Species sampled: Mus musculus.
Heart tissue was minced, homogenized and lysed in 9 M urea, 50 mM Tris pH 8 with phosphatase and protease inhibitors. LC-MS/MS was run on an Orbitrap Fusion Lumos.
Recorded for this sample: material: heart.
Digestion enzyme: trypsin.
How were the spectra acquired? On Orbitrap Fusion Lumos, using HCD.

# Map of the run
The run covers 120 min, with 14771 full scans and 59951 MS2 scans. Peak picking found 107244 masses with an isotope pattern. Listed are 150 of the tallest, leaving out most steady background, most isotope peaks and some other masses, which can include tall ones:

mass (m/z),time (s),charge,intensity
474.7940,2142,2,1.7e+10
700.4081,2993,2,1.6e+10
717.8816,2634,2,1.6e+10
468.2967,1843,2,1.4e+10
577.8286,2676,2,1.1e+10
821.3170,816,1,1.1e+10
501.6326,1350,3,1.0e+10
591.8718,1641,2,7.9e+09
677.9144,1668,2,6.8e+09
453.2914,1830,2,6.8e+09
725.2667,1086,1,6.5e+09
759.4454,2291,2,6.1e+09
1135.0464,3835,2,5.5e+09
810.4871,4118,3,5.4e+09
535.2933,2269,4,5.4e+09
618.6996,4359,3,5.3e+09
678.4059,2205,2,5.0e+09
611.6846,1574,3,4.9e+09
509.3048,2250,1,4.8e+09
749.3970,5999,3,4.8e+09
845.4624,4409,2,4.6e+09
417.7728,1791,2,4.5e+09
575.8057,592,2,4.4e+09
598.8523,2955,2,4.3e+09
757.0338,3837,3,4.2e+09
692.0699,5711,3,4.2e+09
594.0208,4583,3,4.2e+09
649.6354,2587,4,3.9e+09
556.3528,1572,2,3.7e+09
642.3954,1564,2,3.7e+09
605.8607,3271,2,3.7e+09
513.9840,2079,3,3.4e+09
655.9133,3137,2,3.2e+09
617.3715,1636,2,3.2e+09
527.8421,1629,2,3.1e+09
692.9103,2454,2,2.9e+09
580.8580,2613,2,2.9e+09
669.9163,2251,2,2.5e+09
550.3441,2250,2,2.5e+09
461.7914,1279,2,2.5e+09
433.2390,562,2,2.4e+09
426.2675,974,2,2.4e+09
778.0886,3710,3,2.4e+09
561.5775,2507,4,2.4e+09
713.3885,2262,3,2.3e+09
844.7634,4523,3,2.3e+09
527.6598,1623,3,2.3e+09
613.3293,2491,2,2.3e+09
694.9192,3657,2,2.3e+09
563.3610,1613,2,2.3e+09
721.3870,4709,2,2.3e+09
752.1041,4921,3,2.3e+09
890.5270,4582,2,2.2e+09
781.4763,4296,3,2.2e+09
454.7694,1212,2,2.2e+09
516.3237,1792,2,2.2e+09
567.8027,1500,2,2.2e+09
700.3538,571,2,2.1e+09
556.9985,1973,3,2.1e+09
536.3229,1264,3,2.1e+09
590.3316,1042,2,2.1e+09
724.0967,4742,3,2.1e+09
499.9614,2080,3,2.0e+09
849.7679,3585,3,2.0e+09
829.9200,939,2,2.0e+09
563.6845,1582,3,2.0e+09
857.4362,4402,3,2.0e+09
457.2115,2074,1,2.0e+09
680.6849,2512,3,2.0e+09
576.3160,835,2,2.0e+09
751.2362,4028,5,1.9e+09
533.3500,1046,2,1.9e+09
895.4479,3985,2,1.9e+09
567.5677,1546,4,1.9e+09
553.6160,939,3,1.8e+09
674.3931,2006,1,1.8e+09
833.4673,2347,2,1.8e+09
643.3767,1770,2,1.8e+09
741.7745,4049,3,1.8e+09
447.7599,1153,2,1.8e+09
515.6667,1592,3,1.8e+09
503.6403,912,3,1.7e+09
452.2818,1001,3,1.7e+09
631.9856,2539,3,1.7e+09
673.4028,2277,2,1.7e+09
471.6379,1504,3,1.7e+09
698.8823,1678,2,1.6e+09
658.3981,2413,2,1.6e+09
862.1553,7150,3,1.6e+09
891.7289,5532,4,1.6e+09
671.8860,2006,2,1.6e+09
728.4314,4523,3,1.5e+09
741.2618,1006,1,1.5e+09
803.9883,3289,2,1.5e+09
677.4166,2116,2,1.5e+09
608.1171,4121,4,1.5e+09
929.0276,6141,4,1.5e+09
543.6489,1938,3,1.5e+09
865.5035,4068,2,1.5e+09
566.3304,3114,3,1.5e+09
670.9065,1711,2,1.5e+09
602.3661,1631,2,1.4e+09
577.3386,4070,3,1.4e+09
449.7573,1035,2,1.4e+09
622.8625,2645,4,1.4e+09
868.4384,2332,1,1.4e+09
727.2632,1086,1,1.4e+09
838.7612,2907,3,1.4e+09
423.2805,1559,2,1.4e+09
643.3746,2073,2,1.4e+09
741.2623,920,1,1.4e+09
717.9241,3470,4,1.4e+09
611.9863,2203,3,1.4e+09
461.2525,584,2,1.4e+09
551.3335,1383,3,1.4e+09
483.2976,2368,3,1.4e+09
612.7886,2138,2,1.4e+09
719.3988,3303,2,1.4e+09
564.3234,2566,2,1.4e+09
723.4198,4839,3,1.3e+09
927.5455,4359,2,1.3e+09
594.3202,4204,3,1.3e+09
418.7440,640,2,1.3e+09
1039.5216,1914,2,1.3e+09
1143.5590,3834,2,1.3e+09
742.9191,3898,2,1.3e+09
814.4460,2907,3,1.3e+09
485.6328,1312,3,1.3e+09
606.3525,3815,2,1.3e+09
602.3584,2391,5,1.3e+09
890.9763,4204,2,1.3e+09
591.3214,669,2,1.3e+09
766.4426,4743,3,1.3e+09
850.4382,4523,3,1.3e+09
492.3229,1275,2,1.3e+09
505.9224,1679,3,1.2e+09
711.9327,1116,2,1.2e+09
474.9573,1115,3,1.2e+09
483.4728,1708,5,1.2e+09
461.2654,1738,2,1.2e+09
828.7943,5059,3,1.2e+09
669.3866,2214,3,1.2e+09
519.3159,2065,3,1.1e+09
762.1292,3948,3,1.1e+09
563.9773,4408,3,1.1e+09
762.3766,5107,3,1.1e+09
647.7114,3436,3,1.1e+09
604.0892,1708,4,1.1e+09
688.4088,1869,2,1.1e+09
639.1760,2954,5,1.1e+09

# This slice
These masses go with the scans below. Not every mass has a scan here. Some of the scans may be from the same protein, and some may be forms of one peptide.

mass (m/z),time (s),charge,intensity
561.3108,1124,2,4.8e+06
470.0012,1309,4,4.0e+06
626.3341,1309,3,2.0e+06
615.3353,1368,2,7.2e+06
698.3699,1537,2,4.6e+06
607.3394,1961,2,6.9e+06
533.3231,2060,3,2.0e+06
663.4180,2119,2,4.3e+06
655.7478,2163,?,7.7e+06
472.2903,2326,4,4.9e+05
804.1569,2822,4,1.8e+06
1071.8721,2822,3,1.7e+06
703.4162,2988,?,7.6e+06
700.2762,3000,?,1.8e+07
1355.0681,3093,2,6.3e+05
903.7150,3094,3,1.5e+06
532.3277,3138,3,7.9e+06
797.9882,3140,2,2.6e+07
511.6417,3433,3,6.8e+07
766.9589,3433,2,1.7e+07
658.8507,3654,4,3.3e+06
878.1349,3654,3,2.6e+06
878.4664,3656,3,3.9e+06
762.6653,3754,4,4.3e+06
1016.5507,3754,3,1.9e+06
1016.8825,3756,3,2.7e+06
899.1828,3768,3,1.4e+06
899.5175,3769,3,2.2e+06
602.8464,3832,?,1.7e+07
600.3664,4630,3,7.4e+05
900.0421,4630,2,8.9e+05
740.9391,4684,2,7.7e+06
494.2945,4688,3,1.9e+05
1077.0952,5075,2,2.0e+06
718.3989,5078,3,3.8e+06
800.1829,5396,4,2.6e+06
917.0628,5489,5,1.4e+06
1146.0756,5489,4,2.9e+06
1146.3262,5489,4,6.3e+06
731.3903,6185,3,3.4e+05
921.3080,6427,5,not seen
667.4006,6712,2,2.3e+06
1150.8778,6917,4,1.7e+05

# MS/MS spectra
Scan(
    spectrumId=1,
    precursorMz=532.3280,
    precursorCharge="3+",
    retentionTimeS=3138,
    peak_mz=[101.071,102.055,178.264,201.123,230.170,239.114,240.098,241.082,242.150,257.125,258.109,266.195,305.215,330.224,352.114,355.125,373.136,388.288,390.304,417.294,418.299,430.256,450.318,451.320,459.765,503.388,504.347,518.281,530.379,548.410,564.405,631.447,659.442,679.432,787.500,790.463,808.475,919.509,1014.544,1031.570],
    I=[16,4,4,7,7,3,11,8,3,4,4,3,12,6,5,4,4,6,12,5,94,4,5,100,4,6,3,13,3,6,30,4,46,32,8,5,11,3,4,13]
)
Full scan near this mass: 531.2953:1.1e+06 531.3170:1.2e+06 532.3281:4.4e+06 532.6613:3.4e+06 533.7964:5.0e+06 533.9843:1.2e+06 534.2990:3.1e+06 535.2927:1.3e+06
Sequence: [TMTpro]-LIQQEDIK[TMTpro]
Confidence in the match: firm, 99%
Annotation: {"y1": 451.320, "b1": 418.299, "b3": 659.442, "y3": 679.432, "y2": 564.405, "Q immonium": 101.071, "b6": 1031.570, "a1": 390.304, "tag ion": 305.215, "QE-H2O internal": 240.098, "y4": 808.475, "b4": 787.500, "a2": 503.388, "y4-H2O": 790.463, "QED internal": 373.136, "QE internal": 258.109, "QED-H2O internal": 355.125, "a3": 631.447, "y5-H2O(2+)": 459.765, "b6-NH3": 1014.544, "QQ internal": 257.125, "E immonium": 102.055, "y5-NH3": 919.509, "IQ internal": 242.150}

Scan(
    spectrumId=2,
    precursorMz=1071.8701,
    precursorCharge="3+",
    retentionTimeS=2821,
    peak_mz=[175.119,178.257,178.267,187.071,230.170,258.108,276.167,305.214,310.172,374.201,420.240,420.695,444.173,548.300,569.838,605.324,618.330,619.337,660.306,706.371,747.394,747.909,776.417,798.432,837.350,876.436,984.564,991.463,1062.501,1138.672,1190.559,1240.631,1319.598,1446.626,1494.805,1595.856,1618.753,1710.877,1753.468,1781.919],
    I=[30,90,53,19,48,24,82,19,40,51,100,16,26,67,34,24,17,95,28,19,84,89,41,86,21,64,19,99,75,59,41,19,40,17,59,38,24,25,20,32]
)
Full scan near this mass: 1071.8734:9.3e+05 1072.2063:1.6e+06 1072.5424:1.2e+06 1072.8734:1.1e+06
Sequence: [TMTpro]-DQAQEDAQEIADTPSGDK[TMTpro]TSLETR
Confidence in the match: firm, 99%
Annotation: {"b1": 420.240, "b6": 991.463, "b3": 619.337, "y11(2+)": 747.909, "y12(2+)": 798.432, "b4": 747.394, "y2": 276.167, "b7": 1062.501, "b2": 548.300, "b5": 876.436, "y11": 1494.805, "y7": 1138.672, "b8": 1190.559, "b9": 1319.598, "y12": 1595.856, "y7(2+)": 569.838, "y14": 1781.919, "y1": 175.119, "AQED internal": 444.173, "y13": 1710.877, "b12": 1618.753, "QE internal": 258.108, "y5": 605.324, "DA internal": 187.071, "y6": 706.371, "tag ion": 305.214}

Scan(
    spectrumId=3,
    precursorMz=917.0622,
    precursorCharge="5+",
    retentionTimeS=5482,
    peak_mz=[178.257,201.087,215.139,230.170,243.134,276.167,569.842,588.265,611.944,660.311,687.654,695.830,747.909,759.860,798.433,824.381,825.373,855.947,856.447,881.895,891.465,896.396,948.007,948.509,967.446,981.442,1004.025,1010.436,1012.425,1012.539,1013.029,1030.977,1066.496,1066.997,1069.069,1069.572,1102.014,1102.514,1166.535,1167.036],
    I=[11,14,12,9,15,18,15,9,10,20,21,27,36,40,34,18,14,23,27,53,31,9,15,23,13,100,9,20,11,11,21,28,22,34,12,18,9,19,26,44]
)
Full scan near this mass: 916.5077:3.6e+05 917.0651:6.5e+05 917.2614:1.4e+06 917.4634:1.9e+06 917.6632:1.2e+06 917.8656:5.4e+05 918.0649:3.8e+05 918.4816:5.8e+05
Sequence: [TMTpro]-EEGGENRDQAQEDAQVAAEILEIADTPSGDK[TMTpro]TSLETR
Confidence in the match: firm, 99%
Annotation: {"b15(2+)": 981.442, "b13(2+)": 881.895, "b19(2+) M+1": 1167.036, "b11(2+)": 759.860, "y11(2+)": 747.909, "y12(2+)": 798.433, "b17(2+) M+1": 1066.997, "y14(2+)": 891.465, "b16(2+)": 1030.977, "b10(2+)": 695.830, "y13(2+) M+1": 856.447, "b19(2+)": 1166.535, "y15(2+) M+1": 948.509, "y13(2+)": 855.947, "b17(2+)": 1066.496, "b9(2+)": 660.311, "b18(2+) M+1": 1102.514, "b12(2+)": 824.381, "y17(2+) M+1": 1069.572, "y2": 276.167, "y15(2+)": 948.007, "EI internal": 243.134, "y7(2+)": 569.842, "AE internal": 201.087, "y17(2+)": 1069.069, "EI-CO internal": 215.139, "b18(2+)": 1102.014}

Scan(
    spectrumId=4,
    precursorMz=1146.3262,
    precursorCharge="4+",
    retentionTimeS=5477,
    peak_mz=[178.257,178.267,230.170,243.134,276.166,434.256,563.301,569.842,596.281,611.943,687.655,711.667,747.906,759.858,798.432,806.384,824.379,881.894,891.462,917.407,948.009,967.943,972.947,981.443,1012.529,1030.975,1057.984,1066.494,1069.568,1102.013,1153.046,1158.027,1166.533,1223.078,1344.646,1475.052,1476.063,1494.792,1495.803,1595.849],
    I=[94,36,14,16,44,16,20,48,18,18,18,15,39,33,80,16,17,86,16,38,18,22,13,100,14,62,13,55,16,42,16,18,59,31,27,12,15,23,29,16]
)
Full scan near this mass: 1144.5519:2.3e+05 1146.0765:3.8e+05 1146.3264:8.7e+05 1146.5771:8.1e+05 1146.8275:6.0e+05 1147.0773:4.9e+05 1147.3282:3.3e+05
Sequence: [TMTpro]-EEGGENRDQAQEDAQVAAEILEIADTPSGDK[TMTpro]TSLETR with an M+1 precursor
Confidence in the match: firm, 99%
Annotation: {"b15(2+)": 981.443, "b13(2+)": 881.894, "y12(2+)": 798.432, "b16(2+)": 1030.975, "b19(2+)": 1166.533, "b17(2+)": 1066.494, "y7(2+)": 569.842, "y2": 276.166, "b18(2+)": 1102.013, "y11(2+)": 747.906, "b14(2+)": 917.407, "b11(2+)": 759.858, "b20(2+)": 1223.078, "b2": 563.301, "b19-NH3(2+)": 1158.027, "y15(2+)": 948.009, "b8(2+)": 596.281, "b12(2+)": 824.379, "EI internal": 243.134, "b1": 434.256, "y12": 1595.849, "y14(2+)": 891.462, "b5": 806.384, "y16(2+)": 1012.529, "b17-NH3(2+)": 1057.984}

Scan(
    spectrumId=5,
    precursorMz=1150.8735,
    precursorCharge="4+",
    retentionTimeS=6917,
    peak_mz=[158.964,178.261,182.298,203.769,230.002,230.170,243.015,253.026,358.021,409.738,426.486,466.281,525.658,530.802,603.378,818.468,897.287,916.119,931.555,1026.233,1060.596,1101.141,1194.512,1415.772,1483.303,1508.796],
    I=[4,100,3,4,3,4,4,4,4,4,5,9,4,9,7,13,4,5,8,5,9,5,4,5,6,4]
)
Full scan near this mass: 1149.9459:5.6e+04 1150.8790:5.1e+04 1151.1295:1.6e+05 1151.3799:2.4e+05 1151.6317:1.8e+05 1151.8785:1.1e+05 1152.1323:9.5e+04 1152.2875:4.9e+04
Sequence: [TMTpro]-LNATNIELATVQPGQNFHM[Oxidation]FTK[TMTpro]EELEEVIK[TMTpro]DI
Confidence in the match: tentative, 60%
Annotation: {"b5": 818.468, "b7": 1060.596, "b6": 931.555, "b3": 603.378, "y13(2+)": 1101.141}

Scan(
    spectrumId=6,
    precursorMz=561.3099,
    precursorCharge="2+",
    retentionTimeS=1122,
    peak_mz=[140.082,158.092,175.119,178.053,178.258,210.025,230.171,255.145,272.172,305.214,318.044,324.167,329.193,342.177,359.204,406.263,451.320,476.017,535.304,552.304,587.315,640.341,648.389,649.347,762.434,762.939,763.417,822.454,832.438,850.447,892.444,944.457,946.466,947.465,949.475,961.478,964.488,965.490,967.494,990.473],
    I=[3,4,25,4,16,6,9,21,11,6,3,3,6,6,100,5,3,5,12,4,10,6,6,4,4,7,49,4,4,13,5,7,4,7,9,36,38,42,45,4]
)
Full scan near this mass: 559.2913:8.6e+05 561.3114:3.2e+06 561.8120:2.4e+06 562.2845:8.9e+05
Sequence: [TMTpro]-TELDSPR
Confidence in the match: firm, 99%
Annotation: {"y3": 359.204, "b4": 763.417, "y1": 175.119, "y2-NH3": 255.145, "b5": 850.447, "b2": 535.304, "y2": 272.172, "y5": 587.315, "tag ion": 305.214, "y3-NH3": 342.177, "b3": 648.389, "b1": 406.263, "precursor-H2O(2+)": 552.304, "y1-NH3": 158.092, "b5-H2O": 832.438, "a5": 822.454}

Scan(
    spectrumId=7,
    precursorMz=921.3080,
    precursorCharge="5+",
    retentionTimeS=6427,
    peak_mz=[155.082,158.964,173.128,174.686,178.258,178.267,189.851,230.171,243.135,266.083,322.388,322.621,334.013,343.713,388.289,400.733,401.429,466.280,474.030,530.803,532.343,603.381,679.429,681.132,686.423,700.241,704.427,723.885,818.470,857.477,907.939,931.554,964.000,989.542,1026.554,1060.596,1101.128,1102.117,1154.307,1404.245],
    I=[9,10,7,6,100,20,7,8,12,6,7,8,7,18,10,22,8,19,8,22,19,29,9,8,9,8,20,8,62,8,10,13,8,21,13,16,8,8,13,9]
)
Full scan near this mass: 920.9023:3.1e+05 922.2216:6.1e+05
Sequence: [TMTpro]-LNATNIELATVQP[Oxidation]GQNFHMFTK[TMTpro]EELEEVIK[TMTpro]DI with an M+2 precursor
Confidence in the match: tentative, 55%
Other possibilities: [TMTpro]-LNATNIELATVQPGQNFHM[Oxidation]FTK[TMTpro]EELEEVIK[TMTpro]DI with an M+2 precursor (speculative, 25%)
Annotation for the leading candidate: {"b5": 818.470, "b3": 603.381, "b4": 704.427, "b2": 532.343, "b7": 1060.596, "b6": 931.554, "b4-H2O": 686.423, "y3": 679.429, "y13(2+)": 1101.128}

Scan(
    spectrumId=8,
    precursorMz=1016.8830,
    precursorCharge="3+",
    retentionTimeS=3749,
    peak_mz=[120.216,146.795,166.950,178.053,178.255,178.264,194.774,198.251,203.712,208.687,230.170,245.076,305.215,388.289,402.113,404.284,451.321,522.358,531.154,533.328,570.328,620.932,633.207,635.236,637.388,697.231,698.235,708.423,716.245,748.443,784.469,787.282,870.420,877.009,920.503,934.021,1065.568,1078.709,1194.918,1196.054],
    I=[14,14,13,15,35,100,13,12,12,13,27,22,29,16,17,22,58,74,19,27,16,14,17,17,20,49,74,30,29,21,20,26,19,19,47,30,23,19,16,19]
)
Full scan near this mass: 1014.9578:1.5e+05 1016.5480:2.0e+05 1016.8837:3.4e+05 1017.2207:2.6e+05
Sequence: [TMTpro]-VELK[TMTpro]GTVC[Carbamidomethyl]AANDFNPDADAK[TMTpro] with an M+1 precursor
Confidence in the match: good, 95%
Annotation: {"y2": 522.358, "y1": 451.321, "y6": 920.503, "y4": 708.423, "b12(2+)": 934.021, "tag ion": 305.215, "b2": 533.328, "b1": 404.284, "b8(2+)": 748.443, "y3": 637.388, "b4": 1078.709}

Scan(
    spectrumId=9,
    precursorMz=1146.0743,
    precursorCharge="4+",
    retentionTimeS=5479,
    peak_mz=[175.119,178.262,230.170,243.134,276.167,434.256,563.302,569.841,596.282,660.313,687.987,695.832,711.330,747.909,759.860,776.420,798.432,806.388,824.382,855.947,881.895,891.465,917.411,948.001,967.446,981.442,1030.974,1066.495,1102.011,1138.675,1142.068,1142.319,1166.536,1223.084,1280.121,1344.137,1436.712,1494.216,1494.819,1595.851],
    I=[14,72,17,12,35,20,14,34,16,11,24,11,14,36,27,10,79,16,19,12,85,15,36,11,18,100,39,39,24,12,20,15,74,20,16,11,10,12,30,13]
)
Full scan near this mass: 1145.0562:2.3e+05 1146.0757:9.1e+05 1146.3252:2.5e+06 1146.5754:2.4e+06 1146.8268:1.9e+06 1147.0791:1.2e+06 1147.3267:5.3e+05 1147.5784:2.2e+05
The same neutral mass as scan 3, in a different charge state and at about the same time. Shared peaks include that scan's b19(2+), y2, y7(2+), y11(2+), y12(2+), y13(2+), y14(2+) and y15(2+).
Sequence: [TMTpro]-EEGGENRDQAQEDAQVAAEILEIADTPSGDK[TMTpro]TSLETR
Confidence in the match: firm, 99%
Annotation: {"b15(2+)": 981.442, "b13(2+)": 881.895, "y12(2+)": 798.432, "b19(2+)": 1166.536, "b17(2+)": 1066.495, "b16(2+)": 1030.974, "y11(2+)": 747.909, "b14(2+)": 917.411, "y2": 276.167, "y7(2+)": 569.841, "y11": 1494.819, "b11(2+)": 759.860, "b18(2+)": 1102.011, "b20(2+)": 1223.084, "b1": 434.256, "b12(2+)": 824.382, "b5": 806.388, "b8(2+)": 596.282, "y14(2+)": 891.465, "b2": 563.302, "y1": 175.119, "y12": 1595.851, "y13(2+)": 855.947, "EI internal": 243.134, "y7": 1138.675, "b10(2+)": 695.832, "b9(2+)": 660.313, "b22(2+)": 1344.137, "y15(2+)": 948.001}

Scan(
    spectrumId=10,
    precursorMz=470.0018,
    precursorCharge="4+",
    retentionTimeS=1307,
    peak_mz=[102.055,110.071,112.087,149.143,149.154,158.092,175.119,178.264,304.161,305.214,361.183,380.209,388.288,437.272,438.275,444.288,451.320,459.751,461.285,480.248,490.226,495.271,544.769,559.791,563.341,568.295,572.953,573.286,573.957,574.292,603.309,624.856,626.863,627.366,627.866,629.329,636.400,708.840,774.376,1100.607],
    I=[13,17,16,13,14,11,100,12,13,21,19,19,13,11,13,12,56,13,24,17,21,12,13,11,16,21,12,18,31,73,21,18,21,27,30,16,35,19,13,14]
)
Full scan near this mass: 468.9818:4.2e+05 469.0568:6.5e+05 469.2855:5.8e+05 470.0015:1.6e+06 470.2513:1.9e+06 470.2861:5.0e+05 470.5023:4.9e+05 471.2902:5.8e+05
Sequence: [TMTpro]-RAQEEAERLEADR
Confidence in the match: firm, 99%
Annotation: {"y1": 175.119, "b12(3+)": 568.295, "y4": 490.226, "y5": 603.309, "tag ion": 305.214, "y3": 361.183, "y12(2+)": 708.840, "y6(2+)": 380.209, "y8(2+)": 480.248, "b8-NH3(2+)": 629.329, "R-NH3 immonium": 112.087, "b5(2+)": 459.751, "E immonium": 102.055, "y9(2+)": 544.769, "b6(2+)": 495.271, "y1-NH3": 158.092, "b7(2+)": 559.791}

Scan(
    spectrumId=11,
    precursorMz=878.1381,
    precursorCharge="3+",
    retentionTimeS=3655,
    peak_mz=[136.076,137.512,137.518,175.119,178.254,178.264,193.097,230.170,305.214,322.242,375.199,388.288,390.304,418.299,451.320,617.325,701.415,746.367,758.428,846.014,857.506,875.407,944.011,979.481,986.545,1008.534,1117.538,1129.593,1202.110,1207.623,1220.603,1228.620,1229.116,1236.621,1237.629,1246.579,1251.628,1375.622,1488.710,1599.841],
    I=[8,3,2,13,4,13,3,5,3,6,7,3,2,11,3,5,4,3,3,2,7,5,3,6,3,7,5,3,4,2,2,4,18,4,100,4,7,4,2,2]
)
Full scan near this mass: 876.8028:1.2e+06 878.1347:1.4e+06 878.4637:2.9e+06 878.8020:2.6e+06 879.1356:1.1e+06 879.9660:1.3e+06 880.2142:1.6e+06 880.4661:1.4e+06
Sequence: [TMTpro]-LQAQM[Oxidation]K[TMTpro]DYQRELEEAR
Confidence in the match: good, 90%
Annotation: {"y1": 175.119, "b1": 418.299, "Y immonium": 136.076, "y3": 375.199, "y5": 617.325, "tag ion": 305.214, "y6": 746.367, "a1": 390.304}

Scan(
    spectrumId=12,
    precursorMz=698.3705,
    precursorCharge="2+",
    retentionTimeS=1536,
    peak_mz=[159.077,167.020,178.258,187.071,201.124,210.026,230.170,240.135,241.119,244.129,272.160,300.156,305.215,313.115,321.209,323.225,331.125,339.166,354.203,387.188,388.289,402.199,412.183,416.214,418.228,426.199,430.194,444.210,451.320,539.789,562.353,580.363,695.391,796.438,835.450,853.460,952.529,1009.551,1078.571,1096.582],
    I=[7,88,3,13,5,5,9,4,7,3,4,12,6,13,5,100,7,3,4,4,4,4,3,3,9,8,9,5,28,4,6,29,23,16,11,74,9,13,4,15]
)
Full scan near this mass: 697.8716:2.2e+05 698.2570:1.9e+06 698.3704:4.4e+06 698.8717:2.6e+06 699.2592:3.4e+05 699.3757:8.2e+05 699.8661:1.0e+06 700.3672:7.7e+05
Sequence: DAISGVGTDEK[TMTpro]
Confidence in the match: firm, 99%
Annotation: {"y5": 853.460, "y2": 580.363, "y1": 451.320, "y3": 695.391, "y4": 796.438, "y8": 1096.582, "b2": 187.071, "y7": 1009.551, "b3": 300.156, "y5-H2O": 835.450, "y5-H2O(2+)": 418.228, "y6": 952.529, "b5-H2O": 426.199, "a2": 159.077, "y2-H2O": 562.353, "tag ion": 305.215, "b5": 444.210, "IS internal": 201.124, "y8-H2O(2+)": 539.789, "y8-H2O": 1078.571, "a3": 272.160, "b4": 387.188, "SGV internal": 244.129, "a5": 416.214}

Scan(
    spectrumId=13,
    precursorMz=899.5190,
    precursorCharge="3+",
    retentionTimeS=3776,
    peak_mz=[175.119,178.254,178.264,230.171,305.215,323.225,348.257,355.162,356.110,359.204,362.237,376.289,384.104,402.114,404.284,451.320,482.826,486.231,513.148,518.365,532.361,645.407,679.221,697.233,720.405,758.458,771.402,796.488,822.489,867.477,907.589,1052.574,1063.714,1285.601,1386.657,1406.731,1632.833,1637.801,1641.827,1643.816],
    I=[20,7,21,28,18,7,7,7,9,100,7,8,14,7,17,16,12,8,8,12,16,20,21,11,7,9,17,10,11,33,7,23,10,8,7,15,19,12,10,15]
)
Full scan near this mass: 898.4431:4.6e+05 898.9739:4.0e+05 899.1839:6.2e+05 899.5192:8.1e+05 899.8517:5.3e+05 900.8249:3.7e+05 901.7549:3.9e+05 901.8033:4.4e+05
Sequence: [TMTpro]-VAGK[TMTpro]VPEPEQPALPSLDPSR with an M+1 precursor
Confidence in the match: good, 90%
Annotation: {"y3": 359.204, "y10": 1052.574, "b7(2+)": 645.407, "y1": 175.119, "y15": 1632.833, "tag ion": 305.215, "y7": 771.402, "b1": 404.284, "b5(2+)": 532.361, "y13": 1406.731, "b4(2+)": 482.826, "b10(2+)": 822.489, "b5": 1063.714, "b9(2+)": 758.458, "a1": 376.289, "PEQ internal": 355.162}

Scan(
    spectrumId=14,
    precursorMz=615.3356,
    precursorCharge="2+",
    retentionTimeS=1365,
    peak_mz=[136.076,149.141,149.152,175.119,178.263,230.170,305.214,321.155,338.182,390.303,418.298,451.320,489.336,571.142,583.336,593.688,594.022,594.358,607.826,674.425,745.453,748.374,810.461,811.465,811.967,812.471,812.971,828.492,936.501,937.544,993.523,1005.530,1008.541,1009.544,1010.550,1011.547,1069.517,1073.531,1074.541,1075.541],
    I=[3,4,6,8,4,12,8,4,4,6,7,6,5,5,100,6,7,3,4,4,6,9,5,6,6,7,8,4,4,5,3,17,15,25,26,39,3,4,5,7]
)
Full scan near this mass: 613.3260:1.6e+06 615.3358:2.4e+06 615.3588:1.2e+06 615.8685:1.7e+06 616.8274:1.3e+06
Sequence: [TMTpro]-IAQGAM[Oxidation]YR
Confidence in the match: good, 90%
Annotation: {"precursor-CH4SO(2+)": 583.336, "y7-CH4SO": 748.374, "y1": 175.119, "tag ion": 305.214, "b1": 418.298, "a1": 390.303, "b5": 745.453, "b2": 489.336, "y2": 338.182, "y2-NH3": 321.155, "b6-CH4SO": 828.492, "Y immonium": 136.076}

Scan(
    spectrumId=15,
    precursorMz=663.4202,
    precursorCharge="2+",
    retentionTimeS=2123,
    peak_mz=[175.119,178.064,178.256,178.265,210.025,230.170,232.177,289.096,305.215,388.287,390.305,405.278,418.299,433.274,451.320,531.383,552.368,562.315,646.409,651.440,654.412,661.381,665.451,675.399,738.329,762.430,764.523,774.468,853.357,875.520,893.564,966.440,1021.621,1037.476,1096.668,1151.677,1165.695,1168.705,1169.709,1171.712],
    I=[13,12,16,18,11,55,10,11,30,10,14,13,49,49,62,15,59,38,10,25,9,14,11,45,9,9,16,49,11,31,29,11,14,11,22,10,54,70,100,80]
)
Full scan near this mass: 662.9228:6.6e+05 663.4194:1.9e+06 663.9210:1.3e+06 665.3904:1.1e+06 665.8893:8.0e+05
Sequence: [TMTpro]-AGELSLK[TMTpro]
Confidence in the match: fair, 70%
Annotation: {"y1": 451.320, "b2": 433.274, "b4": 675.399, "b3": 562.315, "b6": 875.520, "tag ion": 305.215, "y5": 893.564, "y3": 651.440, "y4": 764.523, "a2": 405.278, "b5": 762.430, "precursor-H2O(2+)": 654.412}

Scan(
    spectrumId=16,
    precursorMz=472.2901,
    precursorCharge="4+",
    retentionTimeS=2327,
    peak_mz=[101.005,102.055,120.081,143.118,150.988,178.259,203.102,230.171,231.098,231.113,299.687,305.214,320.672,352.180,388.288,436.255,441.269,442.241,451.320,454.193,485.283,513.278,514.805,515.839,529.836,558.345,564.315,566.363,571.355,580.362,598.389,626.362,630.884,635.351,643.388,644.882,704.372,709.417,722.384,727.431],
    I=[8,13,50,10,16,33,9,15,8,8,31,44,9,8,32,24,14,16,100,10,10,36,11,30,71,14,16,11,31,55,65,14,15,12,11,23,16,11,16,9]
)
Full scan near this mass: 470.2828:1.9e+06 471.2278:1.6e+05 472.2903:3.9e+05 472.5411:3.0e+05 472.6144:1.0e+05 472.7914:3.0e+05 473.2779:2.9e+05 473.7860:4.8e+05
Sequence: AVRDALK[TMTpro]TEFK[TMTpro]
Confidence in the match: firm, 99%
Annotation: {"y1": 451.320, "b7(2+)": 529.836, "y2": 598.389, "b8(2+)": 580.362, "F immonium": 120.081, "tag ion": 305.214, "b5": 513.278, "b8-H2O(2+)": 571.355, "b9(2+)": 644.882, "b4": 442.241, "b6": 626.362, "E immonium": 102.055, "y3-H2O": 709.417, "a5": 485.283, "a2": 143.118, "y3": 727.431, "TE-CO internal": 203.102, "TE internal": 231.098}

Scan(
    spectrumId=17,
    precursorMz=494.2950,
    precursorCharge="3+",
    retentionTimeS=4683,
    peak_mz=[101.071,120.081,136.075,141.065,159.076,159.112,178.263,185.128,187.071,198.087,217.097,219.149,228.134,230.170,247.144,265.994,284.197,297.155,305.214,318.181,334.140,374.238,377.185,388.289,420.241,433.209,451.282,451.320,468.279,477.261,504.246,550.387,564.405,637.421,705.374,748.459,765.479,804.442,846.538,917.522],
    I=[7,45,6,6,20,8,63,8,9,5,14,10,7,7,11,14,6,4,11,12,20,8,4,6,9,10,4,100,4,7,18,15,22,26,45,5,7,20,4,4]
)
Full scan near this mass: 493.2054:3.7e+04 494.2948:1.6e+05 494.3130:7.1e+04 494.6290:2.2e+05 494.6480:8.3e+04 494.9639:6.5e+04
Sequence: DAFVAIVQSVK[TMTpro]
Confidence in the match: firm, 99%
Annotation: {"y1": 451.320, "F immonium": 120.081, "y3": 637.421, "b3": 334.140, "a2": 159.076, "b5": 504.246, "y2": 550.387, "AFV internal": 318.181, "tag ion": 305.214, "FV internal": 247.144, "b4": 433.209, "FV-CO internal": 219.149, "b2": 187.071, "y4-H2O(2+)": 374.238, "AI internal": 185.128, "VQ internal": 228.134, "y4": 765.479, "Q immonium": 101.071, "VAI internal": 284.197, "y4-NH3": 748.459, "y5-H2O": 846.538}

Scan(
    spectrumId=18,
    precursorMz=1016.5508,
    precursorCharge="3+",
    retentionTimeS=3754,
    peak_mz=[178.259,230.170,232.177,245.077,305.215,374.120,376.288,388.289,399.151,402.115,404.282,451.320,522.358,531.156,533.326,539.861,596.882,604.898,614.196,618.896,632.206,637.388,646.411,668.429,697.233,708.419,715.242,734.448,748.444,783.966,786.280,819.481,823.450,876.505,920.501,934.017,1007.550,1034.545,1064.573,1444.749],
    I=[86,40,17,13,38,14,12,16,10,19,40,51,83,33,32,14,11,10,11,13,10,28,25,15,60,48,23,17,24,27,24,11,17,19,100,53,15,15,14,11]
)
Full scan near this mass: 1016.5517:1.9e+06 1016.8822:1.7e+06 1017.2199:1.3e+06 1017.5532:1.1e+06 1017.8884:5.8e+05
Sequence: [TMTpro]-VELK[TMTpro]GTVC[Carbamidomethyl]AANDFNPDADAK[TMTpro]
Confidence in the match: firm, 99%
Annotation: {"y6": 920.501, "y2": 522.358, "b12(2+)": 934.017, "y1": 451.320, "y4": 708.419, "b1": 404.282, "tag ion": 305.215, "b2": 533.326, "y3": 637.388, "b9(2+)": 783.966, "b3": 646.411, "b8(2+)": 748.444, "b11(2+)": 876.505, "y5": 823.450, "y7": 1034.545, "b13(2+)": 1007.550, "b7(2+)": 668.429, "b4(2+)": 539.861, "b14(2+)": 1064.573, "b6(2+)": 618.896, "a1": 376.288, "b10(2+)": 819.481, "PDAD internal": 399.151}

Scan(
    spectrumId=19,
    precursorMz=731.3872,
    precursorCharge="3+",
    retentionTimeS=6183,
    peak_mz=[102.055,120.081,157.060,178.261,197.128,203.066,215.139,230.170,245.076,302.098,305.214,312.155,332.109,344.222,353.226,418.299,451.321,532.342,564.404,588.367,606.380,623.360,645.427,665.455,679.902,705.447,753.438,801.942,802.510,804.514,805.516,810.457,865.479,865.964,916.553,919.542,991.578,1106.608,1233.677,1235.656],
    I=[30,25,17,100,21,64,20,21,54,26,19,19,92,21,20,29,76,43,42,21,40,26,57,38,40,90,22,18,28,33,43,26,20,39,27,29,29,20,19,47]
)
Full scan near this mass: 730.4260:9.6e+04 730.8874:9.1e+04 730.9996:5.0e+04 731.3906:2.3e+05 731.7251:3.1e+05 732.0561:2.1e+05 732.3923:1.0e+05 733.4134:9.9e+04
Sequence: SDEIQNFIDTLNHTLK[TMTpro]
Confidence in the match: firm, 99%
Annotation: {"b3": 332.109, "y1": 451.321, "b2": 203.066, "DE internal": 245.076, "y2": 564.404, "y9(2+)": 679.902, "y3": 665.455, "E immonium": 102.055, "y4": 802.510, "y5": 916.553, "y11(2+)": 810.457, "y8(2+)": 623.360, "F immonium": 120.081, "y10(2+)": 753.438, "TL-H2O internal": 197.128, "TL internal": 215.139, "y12-H2O(2+)": 865.479, "tag ion": 305.214, "y11-NH3(2+)": 801.942}

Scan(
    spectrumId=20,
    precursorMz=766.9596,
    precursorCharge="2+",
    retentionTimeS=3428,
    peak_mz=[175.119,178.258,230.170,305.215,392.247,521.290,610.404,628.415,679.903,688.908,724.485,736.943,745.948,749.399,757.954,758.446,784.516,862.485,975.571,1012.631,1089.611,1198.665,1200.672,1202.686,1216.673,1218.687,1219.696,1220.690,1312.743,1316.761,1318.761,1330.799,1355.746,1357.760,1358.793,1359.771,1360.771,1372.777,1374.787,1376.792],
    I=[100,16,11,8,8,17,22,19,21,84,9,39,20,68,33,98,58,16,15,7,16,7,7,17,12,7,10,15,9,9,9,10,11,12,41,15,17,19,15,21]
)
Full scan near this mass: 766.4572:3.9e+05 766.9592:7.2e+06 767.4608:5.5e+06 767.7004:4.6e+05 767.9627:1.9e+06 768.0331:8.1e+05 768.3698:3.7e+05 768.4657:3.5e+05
Sequence: [TMTpro]-SEIDLLNIRR
Confidence in the match: firm, 99%
Annotation: {"y1": 175.119, "precursor-NH3(2+)": 758.446, "b4": 749.399, "y6": 784.516, "b9": 1358.793, "precursor-H2O(2+)": 757.954, "b9(2+)": 679.903, "b2": 521.290, "b8": 1202.686, "b5": 862.485, "b7": 1089.611, "b6": 975.571, "a9": 1330.799, "tag ion": 305.215, "b1": 392.247, "y8": 1012.631}

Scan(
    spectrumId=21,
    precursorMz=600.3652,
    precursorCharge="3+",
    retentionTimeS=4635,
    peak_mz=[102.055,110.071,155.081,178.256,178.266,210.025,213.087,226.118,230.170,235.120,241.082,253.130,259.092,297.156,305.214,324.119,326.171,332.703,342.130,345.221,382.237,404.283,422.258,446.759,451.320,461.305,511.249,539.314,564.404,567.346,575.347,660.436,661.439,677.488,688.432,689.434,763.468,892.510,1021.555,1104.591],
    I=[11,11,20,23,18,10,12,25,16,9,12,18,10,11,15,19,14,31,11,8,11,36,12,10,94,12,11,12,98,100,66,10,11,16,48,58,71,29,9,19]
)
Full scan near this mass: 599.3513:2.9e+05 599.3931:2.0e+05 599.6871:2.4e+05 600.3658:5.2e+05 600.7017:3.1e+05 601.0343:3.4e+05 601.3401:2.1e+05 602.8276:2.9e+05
Sequence: [TMTpro]-VYPVEETLLK[TMTpro]
Confidence in the match: firm, 99%
Annotation: {"b2": 567.346, "y2": 564.404, "y1": 451.320, "b4": 763.468, "b1": 404.283, "b5": 892.510, "b7-H2O": 1104.591, "y3": 677.488, "tag ion": 305.214, "PVE internal": 326.171, "EE-H2O internal": 241.082, "E immonium": 102.055, "EE internal": 259.092, "b6": 1021.555}

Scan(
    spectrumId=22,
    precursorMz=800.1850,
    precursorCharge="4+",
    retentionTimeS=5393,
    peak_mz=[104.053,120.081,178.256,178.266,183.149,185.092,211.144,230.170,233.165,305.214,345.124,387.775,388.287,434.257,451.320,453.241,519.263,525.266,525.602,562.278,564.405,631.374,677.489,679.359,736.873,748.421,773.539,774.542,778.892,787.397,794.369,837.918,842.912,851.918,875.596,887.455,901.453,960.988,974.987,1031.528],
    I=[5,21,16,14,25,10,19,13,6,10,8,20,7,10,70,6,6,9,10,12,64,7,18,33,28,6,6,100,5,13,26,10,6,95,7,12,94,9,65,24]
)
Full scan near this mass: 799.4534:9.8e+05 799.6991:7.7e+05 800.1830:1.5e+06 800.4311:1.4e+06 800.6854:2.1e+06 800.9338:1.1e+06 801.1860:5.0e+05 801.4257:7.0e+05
Sequence: [TMTpro]-EMNDMK[TMTpro]DTEVFIC[Carbamidomethyl]TTPLLK[TMTpro]
Confidence in the match: firm, 99%
Annotation: {"y4": 774.542, "b9(2+)": 851.918, "b10(2+)": 901.453, "y1": 451.320, "b11(2+)": 974.987, "y2": 564.405, "b6(2+)": 679.359, "b7(2+)": 736.873, "b4": 794.369, "PL-CO internal": 183.149, "b12(2+)": 1031.528, "F immonium": 120.081, "y4(2+)": 387.775, "PL internal": 211.144, "y3": 677.489, "b8(2+)": 787.397, "tag ion": 305.214, "b1": 434.257, "y5": 875.596, "b9-H2O(2+)": 842.912, "M immonium": 104.053}

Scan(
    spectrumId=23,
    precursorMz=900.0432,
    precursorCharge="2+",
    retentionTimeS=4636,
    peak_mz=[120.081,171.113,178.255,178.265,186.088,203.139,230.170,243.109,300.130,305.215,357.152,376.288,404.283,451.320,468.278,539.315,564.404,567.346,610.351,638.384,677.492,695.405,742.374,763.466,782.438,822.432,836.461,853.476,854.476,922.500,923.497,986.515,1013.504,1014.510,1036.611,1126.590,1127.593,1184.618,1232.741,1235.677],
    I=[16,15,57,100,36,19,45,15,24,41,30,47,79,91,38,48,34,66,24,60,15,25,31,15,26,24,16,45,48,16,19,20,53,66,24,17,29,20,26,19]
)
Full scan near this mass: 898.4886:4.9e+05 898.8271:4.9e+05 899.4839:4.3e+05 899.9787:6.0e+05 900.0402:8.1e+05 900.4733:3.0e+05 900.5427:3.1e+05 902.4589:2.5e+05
The same neutral mass as scan 21, at another charge and at about the same time. Recurring here: scan 21's b1, b2, b4, y1, y2 and y3.
Sequence: [TMTpro]-VYPVEETLLK[TMTpro]
Confidence in the match: firm, 99%
Annotation: {"y1": 451.320, "b1": 404.283, "b2": 567.346, "a1": 376.288, "tag ion": 305.215, "y2": 564.404, "y8": 1232.741, "y6": 1036.611, "b8": 1235.677, "b4": 763.466, "y3": 677.492}

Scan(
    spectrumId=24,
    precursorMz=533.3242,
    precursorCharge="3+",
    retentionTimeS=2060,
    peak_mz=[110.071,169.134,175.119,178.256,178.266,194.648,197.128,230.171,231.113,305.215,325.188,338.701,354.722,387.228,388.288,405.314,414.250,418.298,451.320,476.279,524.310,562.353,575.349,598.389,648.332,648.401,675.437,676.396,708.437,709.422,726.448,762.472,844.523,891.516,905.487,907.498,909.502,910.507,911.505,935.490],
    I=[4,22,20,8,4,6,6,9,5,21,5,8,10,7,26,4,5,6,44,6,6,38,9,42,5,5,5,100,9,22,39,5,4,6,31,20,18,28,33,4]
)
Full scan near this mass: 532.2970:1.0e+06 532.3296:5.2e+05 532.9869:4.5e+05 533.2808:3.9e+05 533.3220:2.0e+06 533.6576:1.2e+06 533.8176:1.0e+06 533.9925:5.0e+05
Sequence: K[TMTpro]ENPVQFK[TMTpro]
Confidence in the match: good, 90%
Annotation: {"b3": 676.396, "y1": 451.320, "y2": 598.389, "y3": 726.448, "b2": 562.353, "PV-CO internal": 169.134, "y3-NH3": 709.422, "tag ion": 305.215, "y3-H2O": 708.437, "b3(2+)": 338.701, "b4(2+)": 387.228, "PV internal": 197.128, "a3": 648.401, "PVQ internal": 325.188, "a1": 405.314}

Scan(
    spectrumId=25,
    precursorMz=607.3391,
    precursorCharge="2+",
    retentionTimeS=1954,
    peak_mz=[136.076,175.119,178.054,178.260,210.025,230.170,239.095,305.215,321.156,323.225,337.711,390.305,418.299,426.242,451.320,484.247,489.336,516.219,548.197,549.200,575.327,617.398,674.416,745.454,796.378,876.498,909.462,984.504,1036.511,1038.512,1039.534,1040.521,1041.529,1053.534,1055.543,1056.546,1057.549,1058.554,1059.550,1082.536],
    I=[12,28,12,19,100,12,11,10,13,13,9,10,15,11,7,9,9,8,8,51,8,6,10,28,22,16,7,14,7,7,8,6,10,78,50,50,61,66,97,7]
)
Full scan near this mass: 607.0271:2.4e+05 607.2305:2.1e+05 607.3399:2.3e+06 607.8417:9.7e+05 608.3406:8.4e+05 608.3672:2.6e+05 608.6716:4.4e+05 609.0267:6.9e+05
Against scan 14, this peptide measures about 15.99 Da lighter. Shared peaks include scan 14's b1, b2, b5 and y1.
Sequence: [TMTpro]-IAQGAMYR
Confidence in the match: firm, 99%
Annotation: {"b5": 745.454, "y1": 175.119, "y7": 796.378, "b6": 876.498, "b1": 418.299, "y2-NH3": 321.156, "Y immonium": 136.076, "a1": 390.305, "tag ion": 305.215, "b4": 674.416, "b2": 489.336, "b3": 617.398}

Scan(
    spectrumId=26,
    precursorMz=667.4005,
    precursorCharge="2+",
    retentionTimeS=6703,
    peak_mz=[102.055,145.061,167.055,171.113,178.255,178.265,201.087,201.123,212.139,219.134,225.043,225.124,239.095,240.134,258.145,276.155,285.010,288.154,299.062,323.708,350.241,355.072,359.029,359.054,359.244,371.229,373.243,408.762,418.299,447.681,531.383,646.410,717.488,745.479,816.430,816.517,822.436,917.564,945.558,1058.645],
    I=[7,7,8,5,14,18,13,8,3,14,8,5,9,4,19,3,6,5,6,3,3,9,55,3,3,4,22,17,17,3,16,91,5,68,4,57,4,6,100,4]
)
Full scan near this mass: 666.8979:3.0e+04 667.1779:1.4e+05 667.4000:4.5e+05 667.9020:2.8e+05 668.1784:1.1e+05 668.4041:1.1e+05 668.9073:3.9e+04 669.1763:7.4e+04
Sequence: [TMTpro]-LLDVAELGSL
Confidence in the match: firm, 99%
Annotation: {"b6": 945.558, "b3": 646.410, "b4": 745.479, "b5": 816.517, "y3-H2O": 258.145, "b1": 418.299, "b2": 531.383, "y2": 219.134, "AE internal": 201.087, "y2-H2O": 201.123, "GS internal": 145.061, "E immonium": 102.055, "a6": 917.564, "VA internal": 171.113, "a4": 717.488, "y4-H2O": 371.229, "b7": 1058.645, "y3": 276.155}

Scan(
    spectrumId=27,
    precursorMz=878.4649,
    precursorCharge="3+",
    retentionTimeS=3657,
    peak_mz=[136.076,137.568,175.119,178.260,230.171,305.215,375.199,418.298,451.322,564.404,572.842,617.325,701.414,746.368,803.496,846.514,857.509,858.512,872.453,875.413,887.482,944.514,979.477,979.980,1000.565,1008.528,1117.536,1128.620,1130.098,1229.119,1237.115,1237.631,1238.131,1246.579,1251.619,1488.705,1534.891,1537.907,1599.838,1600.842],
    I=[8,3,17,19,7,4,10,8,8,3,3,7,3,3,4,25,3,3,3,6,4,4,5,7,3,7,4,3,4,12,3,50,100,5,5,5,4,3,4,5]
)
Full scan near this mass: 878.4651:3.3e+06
Sequence: [TMTpro]-LQAQM[Oxidation]K[TMTpro]DYQ[Deamidated]RELEEAR
Confidence in the match: speculative, 30%
Other possibilities: [TMTpro]-LQAQ[Deamidated]M[Oxidation]K[TMTpro]DYQRELEEAR (speculative, 25%); [TMTpro]-LQ[Deamidated]AQM[Oxidation]K[TMTpro]DYQRELEEAR (speculative, 20%)
Annotation for the leading candidate: {"y1": 175.119, "y3": 375.199, "b1": 418.298, "Y immonium": 136.076, "y5": 617.325, "b10(2+)": 944.514, "tag ion": 305.215, "b13(2+)": 1130.098, "y6": 746.368}

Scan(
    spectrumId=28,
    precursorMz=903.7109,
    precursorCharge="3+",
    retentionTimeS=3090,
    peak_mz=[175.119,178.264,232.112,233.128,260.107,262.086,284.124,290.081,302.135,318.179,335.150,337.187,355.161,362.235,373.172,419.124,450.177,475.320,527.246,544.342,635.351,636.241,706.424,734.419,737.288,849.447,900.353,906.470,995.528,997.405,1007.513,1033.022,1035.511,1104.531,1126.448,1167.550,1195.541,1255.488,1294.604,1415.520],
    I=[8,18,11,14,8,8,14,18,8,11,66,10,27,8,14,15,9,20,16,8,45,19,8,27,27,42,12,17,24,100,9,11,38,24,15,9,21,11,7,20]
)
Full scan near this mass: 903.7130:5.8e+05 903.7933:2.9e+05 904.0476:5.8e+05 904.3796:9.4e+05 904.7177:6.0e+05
Sequence: [TMTpro]-GLC[Carbamidomethyl]VDGEC[Carbamidomethyl]VC[Carbamidomethyl]EEPYTGEDC[Carbamidomethyl]R
Confidence in the match: firm, 99%
Annotation: {"y8": 997.405, "y2": 335.150, "b3": 635.351, "b5": 849.447, "b7": 1035.511, "b4": 734.419, "y6": 737.288, "b8": 1195.541, "y11": 1415.520, "b2": 475.320, "y5": 636.241, "EC[Carbamidomethyl] internal": 290.081, "b6": 906.470, "C[Carbamidomethyl]EE internal": 419.124, "y9": 1126.448, "y7": 900.353, "y10": 1255.488, "C[Carbamidomethyl]V-CO internal": 232.112, "y3": 450.177, "a7": 1007.513, "a8": 1167.550, "EC[Carbamidomethyl]-CO internal": 262.086, "b1": 362.235, "y1": 175.119, "a4": 706.424, "C[Carbamidomethyl]V internal": 260.107, "b9": 1294.604}

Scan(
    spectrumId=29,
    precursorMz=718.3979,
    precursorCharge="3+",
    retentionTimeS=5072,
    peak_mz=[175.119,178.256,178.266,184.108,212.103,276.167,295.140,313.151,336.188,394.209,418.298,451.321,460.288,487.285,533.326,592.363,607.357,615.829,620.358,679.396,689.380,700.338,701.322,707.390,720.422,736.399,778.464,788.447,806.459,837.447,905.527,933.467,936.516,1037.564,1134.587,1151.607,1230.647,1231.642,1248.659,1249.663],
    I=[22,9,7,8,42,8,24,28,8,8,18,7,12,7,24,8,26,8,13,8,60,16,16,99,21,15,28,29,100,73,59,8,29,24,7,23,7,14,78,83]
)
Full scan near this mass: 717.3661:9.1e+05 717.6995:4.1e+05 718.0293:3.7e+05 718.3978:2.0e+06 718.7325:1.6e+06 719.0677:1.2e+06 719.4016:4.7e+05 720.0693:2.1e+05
Sequence: [TMTpro]-LDSSVVPNTVTEFAITR
Confidence in the match: firm, 99%
Annotation: {"b5": 806.459, "b4": 707.390, "y11 M+1": 1249.663, "y11": 1248.659, "y7": 837.447, "b4-H2O": 689.380, "b6": 905.527, "PN internal": 212.103, "b5-H2O": 788.447, "y8": 936.516, "PNT internal": 313.151, "a5": 778.464, "y5": 607.357, "y9": 1037.564, "b2": 533.326, "PNT-H2O internal": 295.140, "y10": 1151.607, "y1": 175.119, "b1": 418.298, "y6": 736.399, "y11-NH3": 1231.642, "b3": 620.358, "y4": 460.288, "y11-H2O(2+)": 615.829, "a3": 592.363, "y2": 276.167, "a4": 679.396, "PN-CO internal": 184.108, "y11-H2O": 1230.647, "y10-NH3": 1134.587}

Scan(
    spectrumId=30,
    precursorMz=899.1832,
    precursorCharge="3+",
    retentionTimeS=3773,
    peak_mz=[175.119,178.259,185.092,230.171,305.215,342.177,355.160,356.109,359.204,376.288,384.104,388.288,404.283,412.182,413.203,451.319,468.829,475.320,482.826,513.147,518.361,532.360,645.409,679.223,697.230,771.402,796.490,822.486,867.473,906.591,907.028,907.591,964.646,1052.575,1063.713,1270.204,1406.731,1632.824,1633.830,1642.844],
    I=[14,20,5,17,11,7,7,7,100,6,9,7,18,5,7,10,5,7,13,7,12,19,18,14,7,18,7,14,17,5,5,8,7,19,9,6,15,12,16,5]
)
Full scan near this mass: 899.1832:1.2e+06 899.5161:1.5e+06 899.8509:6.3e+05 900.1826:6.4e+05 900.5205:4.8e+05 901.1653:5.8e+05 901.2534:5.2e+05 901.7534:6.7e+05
Sequence: [TMTpro]-VAGK[TMTpro]VPEPEQPALPSLDPSR
Confidence in the match: good, 90%
Annotation: {"y3": 359.204, "y10": 1052.575, "b5(2+)": 532.360, "b7(2+)": 645.409, "b1": 404.283, "y7": 771.402, "y15 M+1": 1633.830, "y13": 1406.731, "b10(2+)": 822.486, "y1": 175.119, "b4(2+)": 482.826, "y15": 1632.824, "tag ion": 305.215, "b5": 1063.713, "PEQ internal": 355.160, "y3-NH3": 342.177, "b2": 475.320, "b4": 964.646, "PSLD internal": 413.203, "a1": 376.288, "PS internal": 185.092}

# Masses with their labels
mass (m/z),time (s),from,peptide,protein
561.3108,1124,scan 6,[TMTpro]-TELDSPR,Tnr (or a close relative)
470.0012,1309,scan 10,[TMTpro]-RAQEEAERLEADR,Ezr
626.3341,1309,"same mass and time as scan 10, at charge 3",[TMTpro]-RAQEEAERLEADR,Ezr
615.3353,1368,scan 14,[TMTpro]-IAQGAM[Oxidation]YR,Anxa6
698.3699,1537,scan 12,DAISGVGTDEK[TMTpro],Anxa6
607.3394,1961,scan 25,[TMTpro]-IAQGAMYR,Anxa6
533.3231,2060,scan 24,K[TMTpro]ENPVQFK[TMTpro],Ezr
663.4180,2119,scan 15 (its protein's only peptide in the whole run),[TMTpro]-AGELSLK[TMTpro] (uncertain),"Cttnbp2nl, if the peptide is right (rests on one peptide)"
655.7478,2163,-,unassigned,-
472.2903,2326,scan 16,AVRDALK[TMTpro]TEFK[TMTpro],Atp5f1e
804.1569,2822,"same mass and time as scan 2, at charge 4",[TMTpro]-DQAQEDAQEIADTPSGDK[TMTpro]TSLETR,a variant or close relative of Anxa6
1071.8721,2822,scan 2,[TMTpro]-DQAQEDAQEIADTPSGDK[TMTpro]TSLETR,a variant or close relative of Anxa6
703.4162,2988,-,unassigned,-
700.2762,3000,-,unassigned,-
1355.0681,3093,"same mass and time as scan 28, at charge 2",[TMTpro]-GLC[Carbamidomethyl]VDGEC[Carbamidomethyl]VC[Carbamidomethyl]EEPYTGEDC[Carbamidomethyl]R,Tnr
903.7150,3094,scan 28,[TMTpro]-GLC[Carbamidomethyl]VDGEC[Carbamidomethyl]VC[Carbamidomethyl]EEPYTGEDC[Carbamidomethyl]R,Tnr
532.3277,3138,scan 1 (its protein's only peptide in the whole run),[TMTpro]-LIQQEDIK[TMTpro],L2hgdh (rests on one peptide)
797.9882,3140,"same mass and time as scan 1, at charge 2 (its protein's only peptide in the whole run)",[TMTpro]-LIQQEDIK[TMTpro],L2hgdh (rests on one peptide)
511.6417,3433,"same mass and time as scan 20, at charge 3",[TMTpro]-SEIDLLNIRR,Anxa6
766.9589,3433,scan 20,[TMTpro]-SEIDLLNIRR,Anxa6
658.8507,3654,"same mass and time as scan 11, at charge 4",[TMTpro]-LQAQM[Oxidation]K[TMTpro]DYQRELEEAR,Myh10
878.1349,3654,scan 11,[TMTpro]-LQAQM[Oxidation]K[TMTpro]DYQRELEEAR,Myh10
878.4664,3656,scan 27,[TMTpro]-LQAQM[Oxidation]K[TMTpro]DYQ[Deamidated]RELEEAR (only a guess),"Myh10, if the peptide is right"
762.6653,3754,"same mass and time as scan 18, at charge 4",[TMTpro]-VELK[TMTpro]GTVC[Carbamidomethyl]AANDFNPDADAK[TMTpro],Anxa6
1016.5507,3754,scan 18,[TMTpro]-VELK[TMTpro]GTVC[Carbamidomethyl]AANDFNPDADAK[TMTpro],Anxa6
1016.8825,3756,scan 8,[TMTpro]-VELK[TMTpro]GTVC[Carbamidomethyl]AANDFNPDADAK[TMTpro] with an M+1 precursor,Anxa6
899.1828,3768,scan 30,[TMTpro]-VAGK[TMTpro]VPEPEQPALPSLDPSR,Ppp1r12c
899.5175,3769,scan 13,[TMTpro]-VAGK[TMTpro]VPEPEQPALPSLDPSR with an M+1 precursor,Ppp1r12c
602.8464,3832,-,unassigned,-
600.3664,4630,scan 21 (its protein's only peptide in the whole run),[TMTpro]-VYPVEETLLK[TMTpro],Larp1b (rests on one peptide)
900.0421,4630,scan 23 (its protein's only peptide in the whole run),[TMTpro]-VYPVEETLLK[TMTpro],Larp1b (rests on one peptide)
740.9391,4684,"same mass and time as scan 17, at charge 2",DAFVAIVQSVK[TMTpro],Anxa6
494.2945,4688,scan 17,DAFVAIVQSVK[TMTpro],Anxa6
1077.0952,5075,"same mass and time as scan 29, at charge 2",[TMTpro]-LDSSVVPNTVTEFAITR,Tnr
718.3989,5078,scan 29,[TMTpro]-LDSSVVPNTVTEFAITR,Tnr
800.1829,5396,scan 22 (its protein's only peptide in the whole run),[TMTpro]-EMNDMK[TMTpro]DTEVFIC[Carbamidomethyl]TTPLLK[TMTpro],Nt5c (rests on one peptide)
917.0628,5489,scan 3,[TMTpro]-EEGGENRDQAQEDAQVAAEILEIADTPSGDK[TMTpro]TSLETR,Anxa6
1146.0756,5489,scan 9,[TMTpro]-EEGGENRDQAQEDAQVAAEILEIADTPSGDK[TMTpro]TSLETR,Anxa6
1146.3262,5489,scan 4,[TMTpro]-EEGGENRDQAQEDAQVAAEILEIADTPSGDK[TMTpro]TSLETR with an M+1 precursor,Anxa6
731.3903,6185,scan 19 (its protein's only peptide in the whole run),SDEIQNFIDTLNHTLK[TMTpro],Fsd1l (rests on one peptide)
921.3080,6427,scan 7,[TMTpro]-LNATNIELATVQP[Oxidation]GQNFHMFTK[TMTpro]EELEEVIK[TMTpro]DI with an M+2 precursor (site uncertain),Psma5
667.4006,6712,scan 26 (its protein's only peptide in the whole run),[TMTpro]-LLDVAELGSL,Lrg1 (rests on one peptide)
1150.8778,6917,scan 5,[TMTpro]-LNATNIELATVQPGQNFHM[Oxidation]FTK[TMTpro]EELEEVIK[TMTpro]DI (uncertain),"Psma5, if the peptide is right"

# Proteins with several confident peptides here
- Scans 2, 3, 4, 8, 9, 12, 14, 17, 18, 20 and 25: 7 peptides of Annexin A6 (Anxa6, P14824) or of its close relatives.
- Scans 6, 28 and 29: 3 peptides of Tenascin-R (Tnr, Q8BYI9). These scans cover residues 243-262, 684-690 and 906-922 of its 1358 residues. 1 of the peptides could also come from a close relative.
- Scans 10 and 24: 2 peptides of Ezrin (Ezr, P26040). These scans cover residues 72-79 and 381-393 of its 586 residues.